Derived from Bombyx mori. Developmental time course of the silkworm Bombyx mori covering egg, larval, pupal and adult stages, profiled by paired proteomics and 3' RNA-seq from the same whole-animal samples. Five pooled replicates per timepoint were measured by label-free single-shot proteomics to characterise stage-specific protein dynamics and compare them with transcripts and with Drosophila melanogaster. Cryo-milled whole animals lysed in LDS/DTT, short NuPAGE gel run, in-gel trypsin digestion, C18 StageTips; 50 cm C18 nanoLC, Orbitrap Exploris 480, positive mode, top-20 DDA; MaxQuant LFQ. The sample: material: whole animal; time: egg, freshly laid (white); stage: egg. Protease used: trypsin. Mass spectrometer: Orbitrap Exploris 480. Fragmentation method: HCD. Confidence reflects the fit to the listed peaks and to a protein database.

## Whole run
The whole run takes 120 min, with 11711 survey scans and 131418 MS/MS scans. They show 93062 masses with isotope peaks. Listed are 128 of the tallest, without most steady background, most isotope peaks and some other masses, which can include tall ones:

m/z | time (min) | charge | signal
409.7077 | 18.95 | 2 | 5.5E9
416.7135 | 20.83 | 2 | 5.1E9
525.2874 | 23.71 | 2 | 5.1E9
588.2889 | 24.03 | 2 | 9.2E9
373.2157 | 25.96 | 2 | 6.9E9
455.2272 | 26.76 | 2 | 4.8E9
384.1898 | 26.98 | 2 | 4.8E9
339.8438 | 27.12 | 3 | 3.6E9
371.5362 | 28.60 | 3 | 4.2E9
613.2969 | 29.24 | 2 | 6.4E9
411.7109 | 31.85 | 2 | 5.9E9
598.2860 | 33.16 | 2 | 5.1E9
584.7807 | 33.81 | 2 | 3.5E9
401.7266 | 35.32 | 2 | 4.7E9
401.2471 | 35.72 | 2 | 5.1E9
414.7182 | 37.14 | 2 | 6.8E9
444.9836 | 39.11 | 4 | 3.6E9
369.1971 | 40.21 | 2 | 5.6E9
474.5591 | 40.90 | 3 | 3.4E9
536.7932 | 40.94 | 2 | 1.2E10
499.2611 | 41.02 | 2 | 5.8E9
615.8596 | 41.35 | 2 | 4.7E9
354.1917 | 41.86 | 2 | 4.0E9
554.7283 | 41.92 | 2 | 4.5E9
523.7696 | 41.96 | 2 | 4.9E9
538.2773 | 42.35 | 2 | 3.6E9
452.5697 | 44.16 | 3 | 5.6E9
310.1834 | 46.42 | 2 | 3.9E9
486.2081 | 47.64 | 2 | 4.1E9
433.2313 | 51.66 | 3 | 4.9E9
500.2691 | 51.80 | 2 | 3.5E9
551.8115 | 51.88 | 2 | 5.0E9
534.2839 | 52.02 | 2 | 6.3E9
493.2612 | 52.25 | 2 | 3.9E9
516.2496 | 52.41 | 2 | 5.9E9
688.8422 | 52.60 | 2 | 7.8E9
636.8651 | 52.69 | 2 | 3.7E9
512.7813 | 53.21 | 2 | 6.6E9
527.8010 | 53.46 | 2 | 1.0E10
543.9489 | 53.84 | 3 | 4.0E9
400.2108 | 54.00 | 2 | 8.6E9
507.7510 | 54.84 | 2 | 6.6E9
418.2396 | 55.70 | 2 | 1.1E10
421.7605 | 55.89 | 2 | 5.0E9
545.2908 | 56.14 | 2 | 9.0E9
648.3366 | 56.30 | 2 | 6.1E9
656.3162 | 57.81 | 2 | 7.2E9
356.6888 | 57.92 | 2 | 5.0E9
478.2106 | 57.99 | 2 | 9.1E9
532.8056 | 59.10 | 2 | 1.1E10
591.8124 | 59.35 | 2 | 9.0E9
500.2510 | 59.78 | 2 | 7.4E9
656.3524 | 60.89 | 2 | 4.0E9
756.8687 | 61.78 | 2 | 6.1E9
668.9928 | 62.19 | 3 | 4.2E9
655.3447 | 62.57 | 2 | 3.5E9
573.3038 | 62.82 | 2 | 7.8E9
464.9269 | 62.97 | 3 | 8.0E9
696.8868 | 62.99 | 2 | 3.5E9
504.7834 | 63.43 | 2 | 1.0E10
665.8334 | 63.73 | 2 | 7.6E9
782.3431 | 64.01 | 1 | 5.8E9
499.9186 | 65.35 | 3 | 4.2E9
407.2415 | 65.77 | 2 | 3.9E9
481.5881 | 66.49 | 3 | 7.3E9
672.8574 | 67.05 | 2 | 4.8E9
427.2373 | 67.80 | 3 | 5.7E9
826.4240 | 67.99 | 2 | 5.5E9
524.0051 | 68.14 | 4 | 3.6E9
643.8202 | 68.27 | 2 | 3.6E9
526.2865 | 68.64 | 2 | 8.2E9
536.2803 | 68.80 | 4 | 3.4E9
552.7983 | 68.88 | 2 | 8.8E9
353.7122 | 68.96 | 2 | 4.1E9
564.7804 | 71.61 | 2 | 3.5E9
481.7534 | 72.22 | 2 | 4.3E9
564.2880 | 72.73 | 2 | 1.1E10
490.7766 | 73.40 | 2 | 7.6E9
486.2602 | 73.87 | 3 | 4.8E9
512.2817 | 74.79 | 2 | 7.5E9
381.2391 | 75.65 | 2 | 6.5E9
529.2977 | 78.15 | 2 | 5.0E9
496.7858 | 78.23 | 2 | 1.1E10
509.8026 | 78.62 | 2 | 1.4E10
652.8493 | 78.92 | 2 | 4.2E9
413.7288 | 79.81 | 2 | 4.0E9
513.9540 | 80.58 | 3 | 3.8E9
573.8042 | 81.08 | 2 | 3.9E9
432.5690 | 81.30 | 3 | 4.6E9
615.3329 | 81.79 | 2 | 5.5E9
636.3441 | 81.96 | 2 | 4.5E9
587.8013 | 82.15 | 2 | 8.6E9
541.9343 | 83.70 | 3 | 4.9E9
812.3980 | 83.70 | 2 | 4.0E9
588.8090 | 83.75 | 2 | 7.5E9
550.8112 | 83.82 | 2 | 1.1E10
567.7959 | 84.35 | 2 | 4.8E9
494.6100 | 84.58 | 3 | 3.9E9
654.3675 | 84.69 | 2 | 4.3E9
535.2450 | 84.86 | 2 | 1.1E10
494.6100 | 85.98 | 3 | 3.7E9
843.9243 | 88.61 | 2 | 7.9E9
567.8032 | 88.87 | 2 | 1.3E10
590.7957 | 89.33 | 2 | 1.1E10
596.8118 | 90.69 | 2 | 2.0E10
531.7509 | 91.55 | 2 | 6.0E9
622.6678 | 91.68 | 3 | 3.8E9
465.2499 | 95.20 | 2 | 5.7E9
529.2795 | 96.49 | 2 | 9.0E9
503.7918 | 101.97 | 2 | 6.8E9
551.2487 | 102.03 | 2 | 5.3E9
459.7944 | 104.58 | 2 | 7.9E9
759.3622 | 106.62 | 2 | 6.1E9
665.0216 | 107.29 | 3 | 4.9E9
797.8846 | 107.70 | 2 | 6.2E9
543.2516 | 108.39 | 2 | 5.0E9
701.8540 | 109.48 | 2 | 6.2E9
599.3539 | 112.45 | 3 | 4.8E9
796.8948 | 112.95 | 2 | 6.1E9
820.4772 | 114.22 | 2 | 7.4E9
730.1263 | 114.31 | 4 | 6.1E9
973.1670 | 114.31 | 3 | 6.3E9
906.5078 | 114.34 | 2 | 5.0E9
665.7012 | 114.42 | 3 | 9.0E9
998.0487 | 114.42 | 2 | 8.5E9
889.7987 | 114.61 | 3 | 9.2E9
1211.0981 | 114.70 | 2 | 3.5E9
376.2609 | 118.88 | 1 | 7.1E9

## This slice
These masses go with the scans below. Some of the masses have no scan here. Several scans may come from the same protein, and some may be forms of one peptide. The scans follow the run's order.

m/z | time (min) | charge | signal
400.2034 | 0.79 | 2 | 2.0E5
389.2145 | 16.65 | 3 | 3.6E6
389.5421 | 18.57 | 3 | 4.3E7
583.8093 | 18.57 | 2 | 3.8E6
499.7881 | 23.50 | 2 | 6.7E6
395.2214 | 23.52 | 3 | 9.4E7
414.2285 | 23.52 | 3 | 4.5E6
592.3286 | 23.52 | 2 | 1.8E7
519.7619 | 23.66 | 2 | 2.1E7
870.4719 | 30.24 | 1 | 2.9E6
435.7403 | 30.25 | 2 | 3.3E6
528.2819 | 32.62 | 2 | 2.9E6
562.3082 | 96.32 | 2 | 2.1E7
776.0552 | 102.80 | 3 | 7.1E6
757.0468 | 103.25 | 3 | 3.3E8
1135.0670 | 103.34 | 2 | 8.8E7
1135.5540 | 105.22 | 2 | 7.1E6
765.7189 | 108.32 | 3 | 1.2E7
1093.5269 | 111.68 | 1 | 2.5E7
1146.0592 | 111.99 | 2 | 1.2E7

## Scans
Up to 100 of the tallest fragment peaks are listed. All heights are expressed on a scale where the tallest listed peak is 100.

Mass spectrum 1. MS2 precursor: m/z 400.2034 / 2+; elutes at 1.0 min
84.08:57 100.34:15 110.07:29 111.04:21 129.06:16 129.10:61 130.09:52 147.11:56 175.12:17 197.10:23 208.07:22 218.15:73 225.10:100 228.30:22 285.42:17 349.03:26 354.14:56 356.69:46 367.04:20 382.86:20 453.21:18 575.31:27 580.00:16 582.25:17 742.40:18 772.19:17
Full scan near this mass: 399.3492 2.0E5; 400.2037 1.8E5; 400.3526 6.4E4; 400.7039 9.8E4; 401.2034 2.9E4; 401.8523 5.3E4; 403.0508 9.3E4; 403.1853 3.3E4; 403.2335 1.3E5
Sequence: SHEVEAK
ID confidence: 98%
Alternatives: nothing close
From: Apolipophorins (A0A8R2AKU9)
Identified fragments: 147.11 is y1; 218.15 is y2; 575.31 is y5; 356.69 is y6²⁺; 225.10 is b2; 354.14 is b3; 453.21 is b4; 582.25 is b5; 129.10 is y1-H2O; 130.09 is y1-NH3; 197.10 is a2; 84.08 is immonium K-NH3; 110.07 is immonium H

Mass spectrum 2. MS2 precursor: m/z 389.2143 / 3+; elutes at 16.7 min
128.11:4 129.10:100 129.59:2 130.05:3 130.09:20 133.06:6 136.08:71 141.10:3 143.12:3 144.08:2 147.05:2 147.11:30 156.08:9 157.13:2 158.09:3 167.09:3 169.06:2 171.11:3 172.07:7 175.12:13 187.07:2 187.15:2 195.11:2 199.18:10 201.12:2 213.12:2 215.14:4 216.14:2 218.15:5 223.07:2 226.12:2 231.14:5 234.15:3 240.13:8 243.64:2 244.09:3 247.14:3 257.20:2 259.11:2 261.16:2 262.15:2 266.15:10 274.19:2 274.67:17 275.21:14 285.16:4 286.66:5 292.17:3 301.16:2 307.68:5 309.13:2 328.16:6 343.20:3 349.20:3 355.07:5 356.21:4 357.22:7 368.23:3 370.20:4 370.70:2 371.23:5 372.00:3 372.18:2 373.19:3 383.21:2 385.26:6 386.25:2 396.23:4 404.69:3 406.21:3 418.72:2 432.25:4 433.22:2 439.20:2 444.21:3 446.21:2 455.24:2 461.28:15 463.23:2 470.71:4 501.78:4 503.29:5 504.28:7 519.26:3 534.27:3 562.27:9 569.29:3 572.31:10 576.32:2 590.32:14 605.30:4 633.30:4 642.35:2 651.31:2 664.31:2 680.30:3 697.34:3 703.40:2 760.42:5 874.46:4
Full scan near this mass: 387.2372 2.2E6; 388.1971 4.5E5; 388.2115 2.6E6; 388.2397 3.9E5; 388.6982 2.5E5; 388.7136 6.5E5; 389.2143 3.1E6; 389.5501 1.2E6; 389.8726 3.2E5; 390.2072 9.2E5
Sequence: YKNGLEGEKK
ID confidence: 99%
Alternatives: nothing close
From: Apolipophorins (A0A8R2AKU9)
Identified fragments: 147.11 is y1; 275.21 is y2; 461.28 is y4; 231.14 is y4²⁺; 590.32 is y5; 703.40 is y6; 760.42 is y7; 874.46 is y8; 501.78 is y9²⁺; 292.17 is b2; 406.21 is b3; 463.23 is b4; 576.32 is b5; 446.21 is b8²⁺; 129.10 is y1-H2O; 130.09 is y1-NH3; 257.20 is y2-H2O; 129.59 is y2-NH3²⁺; 386.25 is y3-H2O; 572.31 is y5-H2O; 286.66 is y5-H2O²⁺; 343.20 is y6-H2O²⁺; 373.19 is b7-NH3²⁺; 383.21 is prec-H2O³⁺; 285.16 is int(NGL); 444.21 is int(EGEK); 136.08 is immonium Y

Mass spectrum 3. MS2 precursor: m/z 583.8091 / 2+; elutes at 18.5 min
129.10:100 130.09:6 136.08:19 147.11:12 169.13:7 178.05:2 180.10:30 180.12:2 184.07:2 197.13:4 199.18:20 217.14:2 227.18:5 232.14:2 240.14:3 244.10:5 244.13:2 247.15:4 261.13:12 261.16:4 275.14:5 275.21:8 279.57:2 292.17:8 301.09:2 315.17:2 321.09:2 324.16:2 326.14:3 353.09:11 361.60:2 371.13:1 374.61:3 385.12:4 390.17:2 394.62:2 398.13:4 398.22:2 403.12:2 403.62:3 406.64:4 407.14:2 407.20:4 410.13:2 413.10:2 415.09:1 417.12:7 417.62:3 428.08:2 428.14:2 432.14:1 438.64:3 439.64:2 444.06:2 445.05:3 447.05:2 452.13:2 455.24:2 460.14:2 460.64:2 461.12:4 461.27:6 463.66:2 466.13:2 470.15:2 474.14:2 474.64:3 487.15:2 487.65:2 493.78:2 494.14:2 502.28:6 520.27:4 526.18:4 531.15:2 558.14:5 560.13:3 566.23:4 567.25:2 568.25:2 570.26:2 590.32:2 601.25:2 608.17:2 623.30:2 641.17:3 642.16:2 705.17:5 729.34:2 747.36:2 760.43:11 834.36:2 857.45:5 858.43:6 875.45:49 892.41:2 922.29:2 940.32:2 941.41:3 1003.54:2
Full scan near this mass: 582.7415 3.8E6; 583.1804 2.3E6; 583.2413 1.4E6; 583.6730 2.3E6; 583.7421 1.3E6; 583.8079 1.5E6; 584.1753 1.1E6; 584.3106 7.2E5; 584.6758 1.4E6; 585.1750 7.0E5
Compared with scan 2, the neutral mass is about 0.98 Da heavier. Shared peaks include scan 2's b2, y1, y2, y4, y5 and y7. Shifted by that mass, divided by the ion's charge: scan 2's b3 to 407.20, y8 to 875.45, y9²⁺ to 502.28.
Sequence: YKN[Deamidated]GLEGEKK
ID confidence: 99%
Alternatives: nothing close
From: Apolipophorins (A0A8R2AKU9)
Identified fragments: 147.11 is y1; 275.21 is y2; 461.27 is y4; 590.32 is y5; 760.43 is y7; 875.45 is y8; 1003.54 is y9; 502.28 is y9²⁺; 292.17 is b2; 407.20 is b3; 892.41 is b8; 129.10 is y1-H2O; 130.09 is y1-NH3; 857.45 is y8-H2O; 858.43 is y8-NH3; 275.14 is b2-NH3; 390.17 is b3-NH3; 136.08 is immonium Y

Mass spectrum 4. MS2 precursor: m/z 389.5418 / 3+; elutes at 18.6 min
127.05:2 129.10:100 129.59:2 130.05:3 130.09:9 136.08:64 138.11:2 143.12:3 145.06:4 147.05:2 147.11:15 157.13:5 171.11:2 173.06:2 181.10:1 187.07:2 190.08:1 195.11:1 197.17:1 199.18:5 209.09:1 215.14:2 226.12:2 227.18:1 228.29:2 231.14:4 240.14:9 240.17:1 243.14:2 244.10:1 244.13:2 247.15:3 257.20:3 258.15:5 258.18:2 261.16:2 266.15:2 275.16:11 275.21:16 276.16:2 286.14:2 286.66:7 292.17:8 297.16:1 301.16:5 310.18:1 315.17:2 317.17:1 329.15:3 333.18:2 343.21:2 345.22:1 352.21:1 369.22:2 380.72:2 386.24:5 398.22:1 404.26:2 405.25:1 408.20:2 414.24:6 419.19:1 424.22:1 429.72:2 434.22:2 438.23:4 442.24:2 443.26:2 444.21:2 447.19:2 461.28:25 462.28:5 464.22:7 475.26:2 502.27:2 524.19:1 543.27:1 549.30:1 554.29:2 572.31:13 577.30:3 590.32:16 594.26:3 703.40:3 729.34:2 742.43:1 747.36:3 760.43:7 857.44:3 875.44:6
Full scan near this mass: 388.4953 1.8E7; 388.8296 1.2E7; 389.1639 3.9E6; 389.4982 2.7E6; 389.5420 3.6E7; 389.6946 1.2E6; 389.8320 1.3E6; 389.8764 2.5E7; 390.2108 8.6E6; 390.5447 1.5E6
The same neutral mass as scan 3, at another charge and at about the same time. Recurring here: scan 3's b2, y1, y2, y4, y5, y7 and y9²⁺.
Sequence: YKN[Deamidated]GLEGEKK
ID confidence: 99%
Alternatives: nothing close
From: Apolipophorins (A0A8R2AKU9)
Identified fragments: 147.11 is y1; 275.21 is y2; 138.11 is y2²⁺; 404.26 is y3; 461.28 is y4; 231.14 is y4²⁺; 590.32 is y5; 703.40 is y6; 352.21 is y6²⁺; 760.43 is y7; 380.72 is y7²⁺; 438.23 is y8²⁺; 502.27 is y9²⁺; 292.17 is b2; 464.22 is b4; 577.30 is b5; 129.10 is y1-H2O; 130.09 is y1-NH3; 257.20 is y2-H2O; 258.18 is y2-NH3; 129.59 is y2-NH3²⁺; 386.24 is y3-H2O; 572.31 is y5-H2O; 286.66 is y5-H2O²⁺; 857.44 is y8-H2O; 447.19 is b4-NH3; 549.30 is a5; 143.12 is int(GL-CO); 145.06 is int(N[Deamidated]G-CO); 171.11 is int(GL); 173.06 is int(N[Deamidated]G); 187.07 is int(EG); 215.14 is int(LE-CO); 240.14 is int(EK-H2O); 243.14 is int(LE); 244.13 is int(KN[Deamidated]); 258.15 is int(EK); 286.14 is int(N[Deamidated]GL); 297.16 is int(GEK-H2O); 315.17 is int(GEK); 414.24 is int(KN[Deamidated]GL); 444.21 is int(EGEK); 136.08 is immonium Y

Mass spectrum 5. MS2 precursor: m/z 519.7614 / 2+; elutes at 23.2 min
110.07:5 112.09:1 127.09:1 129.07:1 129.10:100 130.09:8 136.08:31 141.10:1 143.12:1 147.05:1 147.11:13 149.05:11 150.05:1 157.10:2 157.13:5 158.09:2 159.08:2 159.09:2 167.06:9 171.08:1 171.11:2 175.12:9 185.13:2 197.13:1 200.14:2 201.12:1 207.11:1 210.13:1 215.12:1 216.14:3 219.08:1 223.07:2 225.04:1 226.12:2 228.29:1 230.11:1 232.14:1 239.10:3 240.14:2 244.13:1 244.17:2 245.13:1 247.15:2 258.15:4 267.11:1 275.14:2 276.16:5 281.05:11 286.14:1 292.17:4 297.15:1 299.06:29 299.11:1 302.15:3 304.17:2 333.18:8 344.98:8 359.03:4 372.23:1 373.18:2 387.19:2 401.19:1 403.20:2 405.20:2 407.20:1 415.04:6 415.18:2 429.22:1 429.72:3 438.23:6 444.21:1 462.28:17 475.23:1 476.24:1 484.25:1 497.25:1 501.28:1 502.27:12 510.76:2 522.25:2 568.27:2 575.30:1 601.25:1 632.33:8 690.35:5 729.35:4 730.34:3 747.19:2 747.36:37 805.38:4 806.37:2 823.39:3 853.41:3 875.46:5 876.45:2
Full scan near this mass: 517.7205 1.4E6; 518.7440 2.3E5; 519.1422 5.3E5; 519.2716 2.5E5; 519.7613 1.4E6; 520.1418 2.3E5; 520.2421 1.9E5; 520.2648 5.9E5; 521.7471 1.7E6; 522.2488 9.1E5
Compared with scan 4, this peptide measures about 128.10 Da lighter. The peaks in common include scan 4's b2 and y1. Shifted by that mass, divided by the ion's charge: that scan's y3 to 276.16 (y2 here), y4 to 333.18 (y3 here), y6 to 575.30 (y5 here), y7 to 632.33 (y6 here), y9²⁺ to 438.23 (y8²⁺ here).
Sequence: YKN[Deamidated]GLEGEK
ID confidence: 99%
Alternatives: nothing close
From: Apolipophorins (A0A8R2AKU9)
Identified fragments: 147.11 is y1; 276.16 is y2; 333.18 is y3; 575.30 is y5; 632.33 is y6; 747.36 is y7; 875.46 is y8; 438.23 is y8²⁺; 292.17 is b2; 407.20 is b3; 129.10 is y1-H2O; 130.09 is y1-NH3; 258.15 is y2-H2O; 444.21 is y4-H2O; 729.35 is y7-H2O; 730.34 is y7-NH3; 429.22 is y8-H2O²⁺; 429.72 is y8-NH3²⁺; 275.14 is b2-NH3; 373.18 is b7-H2O²⁺; 510.76 is prec-H2O²⁺; 286.14 is int(N[Deamidated]GL); 415.18 is int(N[Deamidated]GLE); 136.08 is immonium Y

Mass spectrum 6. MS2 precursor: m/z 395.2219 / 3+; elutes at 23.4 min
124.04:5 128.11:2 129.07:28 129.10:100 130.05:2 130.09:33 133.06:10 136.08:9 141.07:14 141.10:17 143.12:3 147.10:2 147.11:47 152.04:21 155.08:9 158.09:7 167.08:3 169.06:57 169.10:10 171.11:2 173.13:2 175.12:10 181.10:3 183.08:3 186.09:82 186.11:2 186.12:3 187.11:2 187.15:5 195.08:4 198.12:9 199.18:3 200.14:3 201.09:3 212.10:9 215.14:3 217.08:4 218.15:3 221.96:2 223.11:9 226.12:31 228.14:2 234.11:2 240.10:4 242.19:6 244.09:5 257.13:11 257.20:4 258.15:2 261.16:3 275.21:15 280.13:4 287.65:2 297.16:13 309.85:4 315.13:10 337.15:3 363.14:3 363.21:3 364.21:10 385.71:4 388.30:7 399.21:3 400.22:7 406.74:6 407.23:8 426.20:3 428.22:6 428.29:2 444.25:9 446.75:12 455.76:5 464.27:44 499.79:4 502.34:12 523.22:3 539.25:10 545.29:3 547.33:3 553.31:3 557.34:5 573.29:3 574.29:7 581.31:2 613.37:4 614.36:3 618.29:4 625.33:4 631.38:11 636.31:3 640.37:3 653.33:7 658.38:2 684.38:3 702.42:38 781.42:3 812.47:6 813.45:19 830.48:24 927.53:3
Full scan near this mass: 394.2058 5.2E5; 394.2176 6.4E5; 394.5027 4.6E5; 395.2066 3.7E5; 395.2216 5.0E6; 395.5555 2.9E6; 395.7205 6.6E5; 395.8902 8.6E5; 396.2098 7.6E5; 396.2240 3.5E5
Sequence: GQAPQAENLKK
ID confidence: 99%
Alternatives: nothing close
From: Apolipophorins (A0A8R2AKU9)
Identified fragments: 147.11 is y1; 275.21 is y2; 388.30 is y3; 502.34 is y4; 631.38 is y5; 702.42 is y6; 830.48 is y7; 927.53 is y8; 464.27 is y8²⁺; 309.85 is y8³⁺; 499.79 is y9²⁺; 186.09 is b2; 257.13 is b3; 129.10 is y1-H2O; 130.09 is y1-NH3; 257.20 is y2-H2O; 613.37 is y5-H2O; 812.47 is y7-H2O; 813.45 is y7-NH3; 406.74 is y7-H2O²⁺; 407.23 is y7-NH3²⁺; 455.76 is y8-NH3²⁺; 169.06 is b2-NH3; 240.10 is b3-NH3; 337.15 is b4-NH3; 158.09 is a2; 141.10 is int(AP-CO); 169.10 is int(AP); 183.08 is int(AE-H2O); 198.12 is int(PQ-CO); 200.14 is int(NL-CO); 201.09 is int(AE); 226.12 is int(PQ); 228.14 is int(NL); 242.19 is int(LK); 244.09 is int(EN); 297.16 is int(QAP); 315.13 is int(AEN); 426.20 is int(PQAE); 428.22 is int(AENL); 653.33 is int(PQAENL)

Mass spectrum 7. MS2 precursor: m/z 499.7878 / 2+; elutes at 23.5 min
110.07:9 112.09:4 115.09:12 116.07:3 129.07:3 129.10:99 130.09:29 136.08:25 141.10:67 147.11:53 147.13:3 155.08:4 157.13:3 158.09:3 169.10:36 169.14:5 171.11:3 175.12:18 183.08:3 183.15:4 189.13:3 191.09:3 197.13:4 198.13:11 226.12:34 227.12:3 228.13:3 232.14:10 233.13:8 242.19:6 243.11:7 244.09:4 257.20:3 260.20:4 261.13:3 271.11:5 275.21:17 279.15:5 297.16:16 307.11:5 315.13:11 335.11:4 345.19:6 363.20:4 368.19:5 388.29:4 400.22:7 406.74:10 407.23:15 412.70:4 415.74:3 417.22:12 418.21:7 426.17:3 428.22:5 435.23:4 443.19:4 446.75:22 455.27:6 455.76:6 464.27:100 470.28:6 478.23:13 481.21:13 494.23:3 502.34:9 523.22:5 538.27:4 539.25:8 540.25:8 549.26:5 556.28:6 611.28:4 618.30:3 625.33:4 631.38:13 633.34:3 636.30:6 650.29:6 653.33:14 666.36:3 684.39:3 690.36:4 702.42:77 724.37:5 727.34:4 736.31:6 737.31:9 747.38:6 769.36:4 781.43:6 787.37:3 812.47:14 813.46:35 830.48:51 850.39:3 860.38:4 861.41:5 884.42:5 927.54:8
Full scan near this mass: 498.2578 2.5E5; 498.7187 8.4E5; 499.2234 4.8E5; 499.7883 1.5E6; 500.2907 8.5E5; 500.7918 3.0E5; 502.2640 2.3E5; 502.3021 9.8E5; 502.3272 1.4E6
Compared with scan 6, this peptide measures about 185.08 Da lighter. The two peak together, so the shorter may have broken off the longer in the ion source. Recurring here: that scan's y2, y3, y4, y5, y6, y7, y8 and y8²⁺.
Sequence: APQAENLKK
ID confidence: 99%
Alternatives: nothing close
From: Apolipophorins (A0A8R2AKU9)
Identified fragments: 147.11 is y1; 275.21 is y2; 388.29 is y3; 502.34 is y4; 631.38 is y5; 702.42 is y6; 830.48 is y7; 415.74 is y7²⁺; 927.54 is y8; 464.27 is y8²⁺; 169.10 is b2; 297.16 is b3; 368.19 is b4; 611.28 is b6; 724.37 is b7; 129.10 is y1-H2O; 130.09 is y1-NH3; 257.20 is y2-H2O; 812.47 is y7-H2O; 813.46 is y7-NH3; 406.74 is y7-H2O²⁺; 407.23 is y7-NH3²⁺; 455.27 is y8-H2O²⁺; 455.76 is y8-NH3²⁺; 279.15 is b3-H2O; 141.10 is a2; 198.13 is int(PQ-CO); 226.12 is int(PQ); 228.13 is int(NL); 242.19 is int(LK); 244.09 is int(EN); 315.13 is int(AEN); 428.22 is int(AENL); 443.19 is int(QAEN); 540.25 is int(PQAEN); 653.33 is int(PQAENL)

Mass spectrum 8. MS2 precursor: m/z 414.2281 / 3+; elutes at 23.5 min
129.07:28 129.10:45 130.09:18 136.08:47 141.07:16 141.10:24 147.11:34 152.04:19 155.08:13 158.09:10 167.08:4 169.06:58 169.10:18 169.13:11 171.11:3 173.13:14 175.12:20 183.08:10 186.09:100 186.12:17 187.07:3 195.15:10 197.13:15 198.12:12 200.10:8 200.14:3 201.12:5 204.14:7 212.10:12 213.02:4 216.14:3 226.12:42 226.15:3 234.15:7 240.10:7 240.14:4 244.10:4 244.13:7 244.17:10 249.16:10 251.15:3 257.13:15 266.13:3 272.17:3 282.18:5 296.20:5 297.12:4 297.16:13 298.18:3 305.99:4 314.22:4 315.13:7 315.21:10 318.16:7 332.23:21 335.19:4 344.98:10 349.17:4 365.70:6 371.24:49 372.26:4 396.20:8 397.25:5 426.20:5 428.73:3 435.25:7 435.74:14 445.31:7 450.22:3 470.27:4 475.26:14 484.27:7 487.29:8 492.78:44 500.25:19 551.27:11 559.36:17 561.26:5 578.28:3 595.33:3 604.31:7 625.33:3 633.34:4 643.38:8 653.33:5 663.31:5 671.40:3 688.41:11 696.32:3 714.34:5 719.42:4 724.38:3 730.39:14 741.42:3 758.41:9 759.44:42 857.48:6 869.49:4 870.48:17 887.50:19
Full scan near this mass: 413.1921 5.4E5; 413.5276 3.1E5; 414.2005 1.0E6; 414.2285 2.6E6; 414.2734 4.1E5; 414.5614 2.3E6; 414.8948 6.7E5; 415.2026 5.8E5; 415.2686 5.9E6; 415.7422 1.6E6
Compared with scan 6, the neutral mass is about 57.02 Da heavier. The peaks in common include that scan's b2, b3 and y1. Moved by the same mass: scan 6's y2 to 332.23, y3 to 445.31, y4 to 559.36, y5 to 688.41, y6 to 759.44.
Sequence: GQAPQAENLK[Carbamidomethyl]K
ID confidence: 75%
Alternatives: nothing close
From: Apolipophorins (A0A8R2AKU9), if the peptide is right
Identified fragments: 147.11 is y1; 332.23 is y2; 445.31 is y3; 559.36 is y4; 688.41 is y5; 759.44 is y6; 887.50 is y7; 492.78 is y8²⁺; 186.09 is b2; 257.13 is b3; 129.10 is y1-H2O; 130.09 is y1-NH3; 314.22 is y2-H2O; 315.21 is y2-NH3; 741.42 is y6-H2O; 869.49 is y7-H2O; 870.48 is y7-NH3; 435.25 is y7-H2O²⁺; 435.74 is y7-NH3²⁺; 484.27 is y8-NH3²⁺; 169.06 is b2-NH3; 240.10 is b3-NH3; 158.09 is a2; 297.12 is int(AEN-H2O); 297.16 is int(QAP); 315.13 is int(AEN); 426.20 is int(PQAE)

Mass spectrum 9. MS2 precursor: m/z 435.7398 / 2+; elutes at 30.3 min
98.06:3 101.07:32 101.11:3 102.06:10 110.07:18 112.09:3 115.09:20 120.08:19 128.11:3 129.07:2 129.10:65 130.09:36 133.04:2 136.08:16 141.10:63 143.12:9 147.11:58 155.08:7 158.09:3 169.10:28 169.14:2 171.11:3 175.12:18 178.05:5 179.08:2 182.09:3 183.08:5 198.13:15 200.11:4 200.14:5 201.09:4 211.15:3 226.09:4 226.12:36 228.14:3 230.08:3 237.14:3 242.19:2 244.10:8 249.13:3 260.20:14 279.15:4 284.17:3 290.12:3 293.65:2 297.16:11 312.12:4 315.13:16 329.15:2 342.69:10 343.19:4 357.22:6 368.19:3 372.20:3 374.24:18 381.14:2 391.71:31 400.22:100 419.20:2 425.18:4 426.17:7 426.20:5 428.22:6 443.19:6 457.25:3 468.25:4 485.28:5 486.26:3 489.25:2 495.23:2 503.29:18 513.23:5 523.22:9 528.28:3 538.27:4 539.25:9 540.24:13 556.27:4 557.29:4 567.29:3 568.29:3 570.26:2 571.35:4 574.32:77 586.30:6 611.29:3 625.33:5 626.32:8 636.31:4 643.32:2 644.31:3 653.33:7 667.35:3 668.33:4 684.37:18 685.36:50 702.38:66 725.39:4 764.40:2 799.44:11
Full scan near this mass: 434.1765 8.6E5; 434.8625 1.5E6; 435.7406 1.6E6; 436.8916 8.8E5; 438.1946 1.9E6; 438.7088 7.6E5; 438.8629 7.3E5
Compared with scan 7, this peptide measures about 128.10 Da lighter. Shared peaks include that scan's b2, b3, b4, b6 and y1. Shifted by that mass: that scan's y3 to 260.20 (y2 here), y4 to 374.24 (y3 here), y5 to 503.29 (y4 here), y6 to 574.32 (y5 here), y7 to 702.38 (y6 here).
Sequence: APQAENLK
ID confidence: 99%
Alternatives: nothing close
From: Apolipophorins (A0A8R2AKU9)
Identified fragments: 147.11 is y1; 260.20 is y2; 374.24 is y3; 503.29 is y4; 574.32 is y5; 702.38 is y6; 799.44 is y7; 400.22 is y7²⁺; 169.10 is b2; 297.16 is b3; 368.19 is b4; 611.29 is b6; 129.10 is y1-H2O; 130.09 is y1-NH3; 242.19 is y2-H2O; 485.28 is y4-H2O; 486.26 is y4-NH3; 557.29 is y5-NH3; 684.37 is y6-H2O; 685.36 is y6-NH3; 342.69 is y6-H2O²⁺; 391.71 is y7-NH3²⁺; 279.15 is b3-H2O; 141.10 is a2; 183.08 is int(AE-H2O); 198.13 is int(PQ-CO); 200.11 is int(QA); 200.14 is int(NL-CO); 201.09 is int(AE); 226.09 is int(EN-H2O); 226.12 is int(PQ); 228.14 is int(NL); 244.10 is int(EN); 315.13 is int(AEN); 329.15 is int(QAE); 426.20 is int(PQAE); 428.22 is int(AENL); 443.19 is int(QAEN); 540.24 is int(PQAEN); 653.33 is int(PQAENL); 101.07 is immonium Q; 101.11 is immonium K; 102.06 is immonium E

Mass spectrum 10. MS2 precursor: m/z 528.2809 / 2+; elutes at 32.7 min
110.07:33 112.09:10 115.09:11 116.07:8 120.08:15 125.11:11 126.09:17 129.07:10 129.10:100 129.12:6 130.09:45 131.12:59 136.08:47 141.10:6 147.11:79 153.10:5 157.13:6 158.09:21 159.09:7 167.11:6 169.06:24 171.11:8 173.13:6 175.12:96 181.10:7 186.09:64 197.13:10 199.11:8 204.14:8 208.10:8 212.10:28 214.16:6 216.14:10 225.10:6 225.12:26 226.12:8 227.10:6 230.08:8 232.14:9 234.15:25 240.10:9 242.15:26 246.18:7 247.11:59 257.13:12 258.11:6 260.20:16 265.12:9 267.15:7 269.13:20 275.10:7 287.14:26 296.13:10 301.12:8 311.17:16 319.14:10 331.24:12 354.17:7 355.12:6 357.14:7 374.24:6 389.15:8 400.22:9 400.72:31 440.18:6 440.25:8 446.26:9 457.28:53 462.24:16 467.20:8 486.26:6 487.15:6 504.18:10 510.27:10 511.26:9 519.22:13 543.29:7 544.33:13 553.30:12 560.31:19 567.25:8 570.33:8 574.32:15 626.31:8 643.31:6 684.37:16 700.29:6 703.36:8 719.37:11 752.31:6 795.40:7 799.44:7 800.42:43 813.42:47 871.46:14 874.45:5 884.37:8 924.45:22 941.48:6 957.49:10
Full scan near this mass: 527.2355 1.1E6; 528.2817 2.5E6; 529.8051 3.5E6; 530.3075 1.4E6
Compared with scan 6, this peptide measures about 128.10 Da lighter. The peaks in common include scan 6's b2, b3 and y1. Moved by the same mass, divided by the ion's charge: that scan's y3 to 260.20 (y2 here), y4 to 374.24 (y3 here), y6 to 574.32 (y5 here), y8 to 799.44 (y7 here), y8²⁺ to 400.22 (y7²⁺ here).
Sequence: GQAPQAENLK
ID confidence: 99%
Alternatives: nothing close
From: Apolipophorins (A0A8R2AKU9)
Identified fragments: 147.11 is y1; 260.20 is y2; 374.24 is y3; 574.32 is y5; 799.44 is y7; 400.22 is y7²⁺; 186.09 is b2; 257.13 is b3; 129.10 is y1-H2O; 130.09 is y1-NH3; 486.26 is y4-NH3; 684.37 is y6-H2O; 169.06 is b2-NH3; 240.10 is b3-NH3; 158.09 is a2

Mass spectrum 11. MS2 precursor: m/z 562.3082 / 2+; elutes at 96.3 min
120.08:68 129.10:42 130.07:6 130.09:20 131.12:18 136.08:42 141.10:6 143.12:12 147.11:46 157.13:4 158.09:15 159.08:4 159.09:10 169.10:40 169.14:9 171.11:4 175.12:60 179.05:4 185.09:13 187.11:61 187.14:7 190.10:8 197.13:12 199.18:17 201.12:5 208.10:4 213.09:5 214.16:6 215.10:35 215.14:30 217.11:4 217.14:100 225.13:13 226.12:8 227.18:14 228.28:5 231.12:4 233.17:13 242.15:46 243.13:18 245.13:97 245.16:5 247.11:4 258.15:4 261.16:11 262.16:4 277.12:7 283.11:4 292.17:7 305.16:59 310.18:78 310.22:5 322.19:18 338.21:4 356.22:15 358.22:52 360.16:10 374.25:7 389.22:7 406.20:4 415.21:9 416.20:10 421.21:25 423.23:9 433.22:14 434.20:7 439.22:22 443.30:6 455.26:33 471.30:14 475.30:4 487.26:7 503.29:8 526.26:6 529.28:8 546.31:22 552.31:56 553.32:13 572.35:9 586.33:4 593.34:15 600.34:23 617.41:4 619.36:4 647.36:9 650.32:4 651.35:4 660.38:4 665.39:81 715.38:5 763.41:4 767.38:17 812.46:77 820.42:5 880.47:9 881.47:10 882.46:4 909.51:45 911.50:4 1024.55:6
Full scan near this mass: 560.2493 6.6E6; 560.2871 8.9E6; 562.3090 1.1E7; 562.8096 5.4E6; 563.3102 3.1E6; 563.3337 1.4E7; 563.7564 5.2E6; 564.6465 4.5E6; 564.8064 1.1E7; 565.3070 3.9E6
Sequence: VDPFILEYK
ID confidence: 99%
Alternatives: nothing close
From: Apolipophorins (A0A8R2AKU9)
Identified fragments: 147.11 is y1; 310.18 is y2; 439.22 is y3; 552.31 is y4; 665.39 is y5; 812.46 is y6; 909.51 is y7; 455.26 is y7²⁺; 1024.55 is y8; 215.10 is b2; 129.10 is y1-H2O; 130.09 is y1-NH3; 292.17 is y2-H2O; 421.21 is y3-H2O; 187.11 is a2; 338.21 is int(ILE-H2O); 356.22 is int(ILE); 358.22 is int(PFI); 360.16 is int(DPF); 374.25 is int(FIL); 406.20 is int(LEY); 471.30 is int(PFIL); 503.29 is int(FILE); 600.34 is int(PFILE); 763.41 is int(PFILEY); 120.08 is immonium F; 136.08 is immonium Y

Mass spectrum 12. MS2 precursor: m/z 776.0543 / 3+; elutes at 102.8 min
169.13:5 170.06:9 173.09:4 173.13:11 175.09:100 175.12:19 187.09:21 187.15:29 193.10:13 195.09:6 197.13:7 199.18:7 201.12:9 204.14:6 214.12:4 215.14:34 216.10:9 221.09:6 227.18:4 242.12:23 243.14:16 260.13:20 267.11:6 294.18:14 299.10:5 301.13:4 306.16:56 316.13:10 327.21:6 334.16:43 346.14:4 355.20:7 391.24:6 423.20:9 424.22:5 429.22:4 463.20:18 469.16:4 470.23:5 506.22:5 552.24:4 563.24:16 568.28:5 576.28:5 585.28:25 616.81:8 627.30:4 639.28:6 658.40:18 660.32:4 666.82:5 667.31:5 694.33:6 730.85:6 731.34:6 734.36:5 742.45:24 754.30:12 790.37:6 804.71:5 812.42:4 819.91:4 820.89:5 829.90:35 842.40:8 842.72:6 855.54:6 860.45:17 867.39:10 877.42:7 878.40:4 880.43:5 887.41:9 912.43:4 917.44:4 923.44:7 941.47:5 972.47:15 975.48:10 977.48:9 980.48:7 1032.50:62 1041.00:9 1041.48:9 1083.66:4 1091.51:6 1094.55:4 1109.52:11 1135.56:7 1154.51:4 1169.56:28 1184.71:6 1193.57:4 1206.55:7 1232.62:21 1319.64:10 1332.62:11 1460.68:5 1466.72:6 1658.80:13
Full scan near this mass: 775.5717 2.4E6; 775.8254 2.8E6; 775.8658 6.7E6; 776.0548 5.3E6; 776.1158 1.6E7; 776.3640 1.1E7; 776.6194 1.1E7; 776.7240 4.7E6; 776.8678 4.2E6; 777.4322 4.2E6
Sequence: SATISLDTAFSPH[Carbamidomethyl]ENYLQFK
ID confidence: 40%
Alternatives: nothing close
From: Apolipophorins (A0A8R2AKU9), if the peptide is right
Identified fragments: 294.18 is y2; 812.42 is y6; 941.47 is y7; 1135.56 is y8; 568.28 is y8²⁺; 1232.62 is y9; 616.81 is y9²⁺; 1319.64 is y10; 660.32 is y10²⁺; 1466.72 is y11; 819.91 is y13²⁺; 877.42 is y14²⁺; 977.48 is y16²⁺; 260.13 is b3; 860.45 is b9; 1094.55 is b11; 242.12 is b3-H2O; 355.20 is b4-H2O; 887.41 is b16-H2O²⁺

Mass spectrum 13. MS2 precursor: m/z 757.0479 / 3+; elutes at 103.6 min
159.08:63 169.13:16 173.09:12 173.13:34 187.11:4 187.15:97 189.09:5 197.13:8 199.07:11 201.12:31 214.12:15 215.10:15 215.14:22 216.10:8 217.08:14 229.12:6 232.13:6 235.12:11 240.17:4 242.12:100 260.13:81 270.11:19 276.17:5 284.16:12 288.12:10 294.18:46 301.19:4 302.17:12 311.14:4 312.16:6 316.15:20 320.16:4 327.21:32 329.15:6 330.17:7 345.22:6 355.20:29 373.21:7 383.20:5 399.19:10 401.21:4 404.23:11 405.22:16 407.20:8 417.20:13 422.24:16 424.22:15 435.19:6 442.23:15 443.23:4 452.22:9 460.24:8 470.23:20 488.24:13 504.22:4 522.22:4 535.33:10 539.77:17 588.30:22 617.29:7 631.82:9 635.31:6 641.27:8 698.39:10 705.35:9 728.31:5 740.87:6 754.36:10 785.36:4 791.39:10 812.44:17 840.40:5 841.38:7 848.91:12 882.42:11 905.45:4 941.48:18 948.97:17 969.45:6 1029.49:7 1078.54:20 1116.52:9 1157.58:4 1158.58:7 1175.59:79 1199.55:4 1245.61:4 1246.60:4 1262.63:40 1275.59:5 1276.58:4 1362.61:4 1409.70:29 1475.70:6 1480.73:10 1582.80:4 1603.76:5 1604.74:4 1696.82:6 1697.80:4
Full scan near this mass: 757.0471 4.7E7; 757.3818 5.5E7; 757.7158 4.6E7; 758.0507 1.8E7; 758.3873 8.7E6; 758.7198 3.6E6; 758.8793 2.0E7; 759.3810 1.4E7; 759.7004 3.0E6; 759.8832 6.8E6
Sequence: SATISLDTAFSPHENYLQFK
ID confidence: 99%
Alternatives: nothing close
From: Apolipophorins (A0A8R2AKU9)
Identified fragments: 294.18 is y2; 422.24 is y3; 535.33 is y4; 698.39 is y5; 812.44 is y6; 941.48 is y7; 1078.54 is y8; 539.77 is y8²⁺; 1175.59 is y9; 588.30 is y9²⁺; 1262.63 is y10; 631.82 is y10²⁺; 1409.70 is y11; 705.35 is y11²⁺; 1480.73 is y12; 740.87 is y12²⁺; 791.39 is y13²⁺; 1696.82 is y14; 848.91 is y14²⁺; 905.45 is y15²⁺; 948.97 is y16²⁺; 159.08 is b2; 260.13 is b3; 373.21 is b4; 460.24 is b5; 276.17 is y2-H2O; 404.23 is y3-H2O; 405.22 is y3-NH3; 1157.58 is y9-H2O; 1158.58 is y9-NH3; 1245.61 is y10-NH3; 840.40 is y14-NH3²⁺; 242.12 is b3-H2O; 355.20 is b4-H2O; 442.23 is b5-H2O; 232.13 is a3; 345.22 is a4; 173.09 is int(AT); 173.13 is int(IS-CO); 187.15 is int(TI-CO); 189.09 is int(DT-CO); 197.13 is int(TI-H2O); 199.07 is int(DT-H2O); 201.12 is int(IS); 215.14 is int(TI); 217.08 is int(DT); 229.12 is int(LD); 235.12 is int(PH); 270.11 is int(DTA-H2O); 284.16 is int(TIS-H2O); 288.12 is int(DTA); 302.17 is int(TIS); 312.16 is int(LDT-H2O); 316.15 is int(SLD); 320.16 is int(TAF); 330.17 is int(LDT); 401.21 is int(LDTA); 417.20 is int(SLDT); 435.19 is int(DTAF); 641.27 is int(PHENY); 754.36 is int(PHENYL)

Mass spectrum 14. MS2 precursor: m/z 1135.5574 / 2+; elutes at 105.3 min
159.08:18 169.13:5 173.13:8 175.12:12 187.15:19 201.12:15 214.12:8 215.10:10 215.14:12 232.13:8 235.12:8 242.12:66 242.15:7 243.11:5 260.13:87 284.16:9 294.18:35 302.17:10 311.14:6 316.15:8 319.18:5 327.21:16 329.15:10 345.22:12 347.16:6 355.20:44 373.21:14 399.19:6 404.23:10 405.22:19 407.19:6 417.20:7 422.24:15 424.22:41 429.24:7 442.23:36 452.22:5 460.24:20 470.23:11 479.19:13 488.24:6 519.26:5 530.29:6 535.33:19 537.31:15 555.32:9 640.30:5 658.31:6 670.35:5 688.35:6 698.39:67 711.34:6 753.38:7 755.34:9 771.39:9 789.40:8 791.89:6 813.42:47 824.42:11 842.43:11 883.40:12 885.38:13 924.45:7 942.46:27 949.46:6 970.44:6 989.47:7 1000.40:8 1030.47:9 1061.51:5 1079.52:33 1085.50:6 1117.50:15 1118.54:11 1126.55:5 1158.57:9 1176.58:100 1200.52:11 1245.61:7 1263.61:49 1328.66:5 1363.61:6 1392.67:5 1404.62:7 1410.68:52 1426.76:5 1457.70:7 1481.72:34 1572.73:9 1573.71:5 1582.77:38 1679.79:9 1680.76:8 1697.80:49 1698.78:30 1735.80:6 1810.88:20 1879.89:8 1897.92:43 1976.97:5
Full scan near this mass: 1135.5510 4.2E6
Relative to scan 13, the neutral mass is about 0.98 Da heavier. Shared peaks include that scan's b2, b3, b4, b5, y2, y3, y4 and y5. Moved by the same mass: that scan's y6 to 813.42, y7 to 942.46, y8 to 1079.52, y9 to 1176.58, y10 to 1263.61.
Sequence: SATISLDTAFSPHEN[Deamidated]YLQFK
ID confidence: 99%
Alternatives: nothing close
From: Apolipophorins (A0A8R2AKU9)
Identified fragments: 294.18 is y2; 422.24 is y3; 535.33 is y4; 698.39 is y5; 813.42 is y6; 942.46 is y7; 1079.52 is y8; 1176.58 is y9; 1263.61 is y10; 1410.68 is y11; 1481.72 is y12; 1582.77 is y13; 791.89 is y13²⁺; 1697.80 is y14; 1810.88 is y15; 1897.92 is y16; 949.46 is y16²⁺; 159.08 is b2; 260.13 is b3; 373.21 is b4; 460.24 is b5; 688.35 is b7; 789.40 is b8; 1328.66 is b13; 1457.70 is b14; 1572.73 is b15; 1735.80 is b16; 404.23 is y3-H2O; 405.22 is y3-NH3; 924.45 is y7-H2O; 1061.51 is y8-H2O; 1158.57 is y9-H2O; 1245.61 is y10-H2O; 1392.67 is y11-H2O; 1679.79 is y14-H2O; 1680.76 is y14-NH3; 1879.89 is y16-H2O; 242.12 is b3-H2O; 355.20 is b4-H2O; 442.23 is b5-H2O; 555.32 is b6-H2O; 670.35 is b7-H2O; 771.39 is b8-H2O; 842.43 is b9-H2O; 232.13 is a3; 345.22 is a4; 1126.55 is prec-H2O²⁺; 173.13 is int(IS-CO); 187.15 is int(TI-CO); 201.12 is int(IS); 215.14 is int(TI); 235.12 is int(PH); 242.15 is int(LQ); 284.16 is int(TIS-H2O); 302.17 is int(TIS); 316.15 is int(SLD); 407.19 is int(TAFS); 417.20 is int(SLDT); 479.19 is int(PHEN[Deamidated]); 755.34 is int(PHEN[Deamidated]YL)

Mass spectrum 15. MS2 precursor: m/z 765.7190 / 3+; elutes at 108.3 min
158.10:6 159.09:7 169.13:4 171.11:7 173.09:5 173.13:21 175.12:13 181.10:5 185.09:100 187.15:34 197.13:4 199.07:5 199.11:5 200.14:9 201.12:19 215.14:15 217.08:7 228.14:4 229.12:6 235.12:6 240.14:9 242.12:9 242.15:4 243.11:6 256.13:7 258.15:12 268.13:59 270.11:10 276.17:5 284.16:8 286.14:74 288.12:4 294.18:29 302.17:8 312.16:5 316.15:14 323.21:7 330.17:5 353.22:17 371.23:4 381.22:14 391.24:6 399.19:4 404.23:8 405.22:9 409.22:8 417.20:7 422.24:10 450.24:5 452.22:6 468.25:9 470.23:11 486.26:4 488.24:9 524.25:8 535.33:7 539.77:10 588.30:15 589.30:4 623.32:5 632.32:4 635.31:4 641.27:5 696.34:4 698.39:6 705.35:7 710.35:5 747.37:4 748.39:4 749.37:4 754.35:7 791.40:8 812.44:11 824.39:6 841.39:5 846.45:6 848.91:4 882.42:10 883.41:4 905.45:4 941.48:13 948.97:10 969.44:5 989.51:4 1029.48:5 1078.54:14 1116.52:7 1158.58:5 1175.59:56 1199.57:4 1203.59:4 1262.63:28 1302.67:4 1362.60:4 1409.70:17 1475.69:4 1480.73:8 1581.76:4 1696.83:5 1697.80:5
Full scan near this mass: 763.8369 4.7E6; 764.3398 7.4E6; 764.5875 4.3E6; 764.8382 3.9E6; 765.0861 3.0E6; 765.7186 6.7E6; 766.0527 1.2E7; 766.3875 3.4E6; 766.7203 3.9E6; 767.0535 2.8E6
Against scan 13, this peptide measures about 26.01 Da heavier. The peaks in common include scan 13's y11, y11²⁺, y12, y13²⁺, y14, y14²⁺, y15²⁺ and y16²⁺. Moved by the same mass: that scan's b2 to 185.09, b3 to 286.14, b5 to 486.26.
Sequence: [Delta:H(2)C(2)]-SATISLDTAFSPHENYLQFK
ID confidence: 90%
Alternatives: nothing close
From: Apolipophorins (A0A8R2AKU9)
Identified fragments: 294.18 is y2; 422.24 is y3; 535.33 is y4; 698.39 is y5; 812.44 is y6; 941.48 is y7; 1078.54 is y8; 539.77 is y8²⁺; 1175.59 is y9; 588.30 is y9²⁺; 1262.63 is y10; 1409.70 is y11; 705.35 is y11²⁺; 1480.73 is y12; 791.40 is y13²⁺; 1696.83 is y14; 848.91 is y14²⁺; 905.45 is y15²⁺; 948.97 is y16²⁺; 185.09 is b2; 286.14 is b3; 486.26 is b5; 276.17 is y2-H2O; 404.23 is y3-H2O; 405.22 is y3-NH3; 1158.58 is y9-NH3; 696.34 is y11-H2O²⁺; 268.13 is b3-H2O; 381.22 is b4-H2O; 468.25 is b5-H2O; 258.15 is a3; 173.09 is int(AT); 173.13 is int(IS-CO); 187.15 is int(TI-CO); 197.13 is int(TI-H2O); 199.07 is int(DT-H2O); 201.12 is int(IS); 215.14 is int(TI); 217.08 is int(DT); 229.12 is int(LD); 235.12 is int(PH); 242.15 is int(LQ); 284.16 is int(TIS-H2O); 302.17 is int(TIS); 312.16 is int(LDT-H2O); 316.15 is int(SLD); 330.17 is int(LDT); 417.20 is int(SLDT); 641.27 is int(PHENY); 754.35 is int(PHENYL)

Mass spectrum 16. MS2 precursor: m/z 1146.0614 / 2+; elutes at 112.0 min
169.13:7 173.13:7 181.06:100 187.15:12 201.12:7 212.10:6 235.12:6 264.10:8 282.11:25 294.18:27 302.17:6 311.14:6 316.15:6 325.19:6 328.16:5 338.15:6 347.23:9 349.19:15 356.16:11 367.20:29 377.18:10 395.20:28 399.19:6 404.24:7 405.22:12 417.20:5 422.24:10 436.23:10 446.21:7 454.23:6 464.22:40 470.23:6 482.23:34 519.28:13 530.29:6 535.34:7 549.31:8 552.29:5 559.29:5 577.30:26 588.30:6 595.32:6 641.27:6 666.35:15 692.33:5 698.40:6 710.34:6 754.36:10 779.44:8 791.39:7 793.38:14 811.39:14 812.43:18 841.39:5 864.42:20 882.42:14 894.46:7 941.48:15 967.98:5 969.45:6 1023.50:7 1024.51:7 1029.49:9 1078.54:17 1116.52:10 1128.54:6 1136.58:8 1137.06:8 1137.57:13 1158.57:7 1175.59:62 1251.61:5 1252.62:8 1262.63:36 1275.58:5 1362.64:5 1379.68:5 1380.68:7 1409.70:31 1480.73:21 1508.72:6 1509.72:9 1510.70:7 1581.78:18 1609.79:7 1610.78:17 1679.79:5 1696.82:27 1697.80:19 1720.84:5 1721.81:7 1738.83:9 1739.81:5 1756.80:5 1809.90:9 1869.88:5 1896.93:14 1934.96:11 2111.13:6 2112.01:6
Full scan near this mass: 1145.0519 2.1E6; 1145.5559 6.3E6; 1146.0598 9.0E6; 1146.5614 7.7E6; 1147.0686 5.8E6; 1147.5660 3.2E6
Sequence: unidentified

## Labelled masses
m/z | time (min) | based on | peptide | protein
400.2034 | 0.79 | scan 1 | SHEVEAK | Apolipophorins (A0A8R2AKU9)
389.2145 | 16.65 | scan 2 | YKNGLEGEKK | Apolipophorins (A0A8R2AKU9)
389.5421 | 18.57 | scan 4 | YKN[Deamidated]GLEGEKK | Apolipophorins (A0A8R2AKU9)
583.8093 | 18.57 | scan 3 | YKN[Deamidated]GLEGEKK | Apolipophorins (A0A8R2AKU9)
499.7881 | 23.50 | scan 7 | APQAENLKK | Apolipophorins (A0A8R2AKU9)
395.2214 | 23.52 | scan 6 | GQAPQAENLKK | Apolipophorins (A0A8R2AKU9)
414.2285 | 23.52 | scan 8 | GQAPQAENLK[Carbamidomethyl]K (uncertain) | Apolipophorins (A0A8R2AKU9), if the peptide is right
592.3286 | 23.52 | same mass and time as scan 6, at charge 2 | GQAPQAENLKK | Apolipophorins (A0A8R2AKU9)
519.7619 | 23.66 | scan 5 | YKN[Deamidated]GLEGEK | Apolipophorins (A0A8R2AKU9)
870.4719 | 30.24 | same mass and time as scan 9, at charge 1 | APQAENLK | Apolipophorins (A0A8R2AKU9)
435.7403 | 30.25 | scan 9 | APQAENLK | Apolipophorins (A0A8R2AKU9)
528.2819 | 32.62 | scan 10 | GQAPQAENLK | Apolipophorins (A0A8R2AKU9)
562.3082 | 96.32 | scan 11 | VDPFILEYK | Apolipophorins (A0A8R2AKU9)
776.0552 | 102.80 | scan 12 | SATISLDTAFSPH[Carbamidomethyl]ENYLQFK (only a guess) | Apolipophorins (A0A8R2AKU9), if the peptide is right
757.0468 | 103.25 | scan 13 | SATISLDTAFSPHENYLQFK | Apolipophorins (A0A8R2AKU9)
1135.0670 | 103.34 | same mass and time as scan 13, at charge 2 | SATISLDTAFSPHENYLQFK | Apolipophorins (A0A8R2AKU9)
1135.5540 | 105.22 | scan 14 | SATISLDTAFSPHEN[Deamidated]YLQFK | Apolipophorins (A0A8R2AKU9)
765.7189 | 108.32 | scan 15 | [Delta:H(2)C(2)]-SATISLDTAFSPHENYLQFK | Apolipophorins (A0A8R2AKU9)
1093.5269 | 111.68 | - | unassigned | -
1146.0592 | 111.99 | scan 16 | unassigned | -

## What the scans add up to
- Scans 1, 2, 3, 4, 5, 6, 7, 9, 10, 11, 13, 14 and 15: 9 peptides of Apolipophorins (A0A8R2AKU9). These scans cover residues 1775-1800 and 1808-1838 of its 3314 residues. Scans 8 and 12 may belong here too.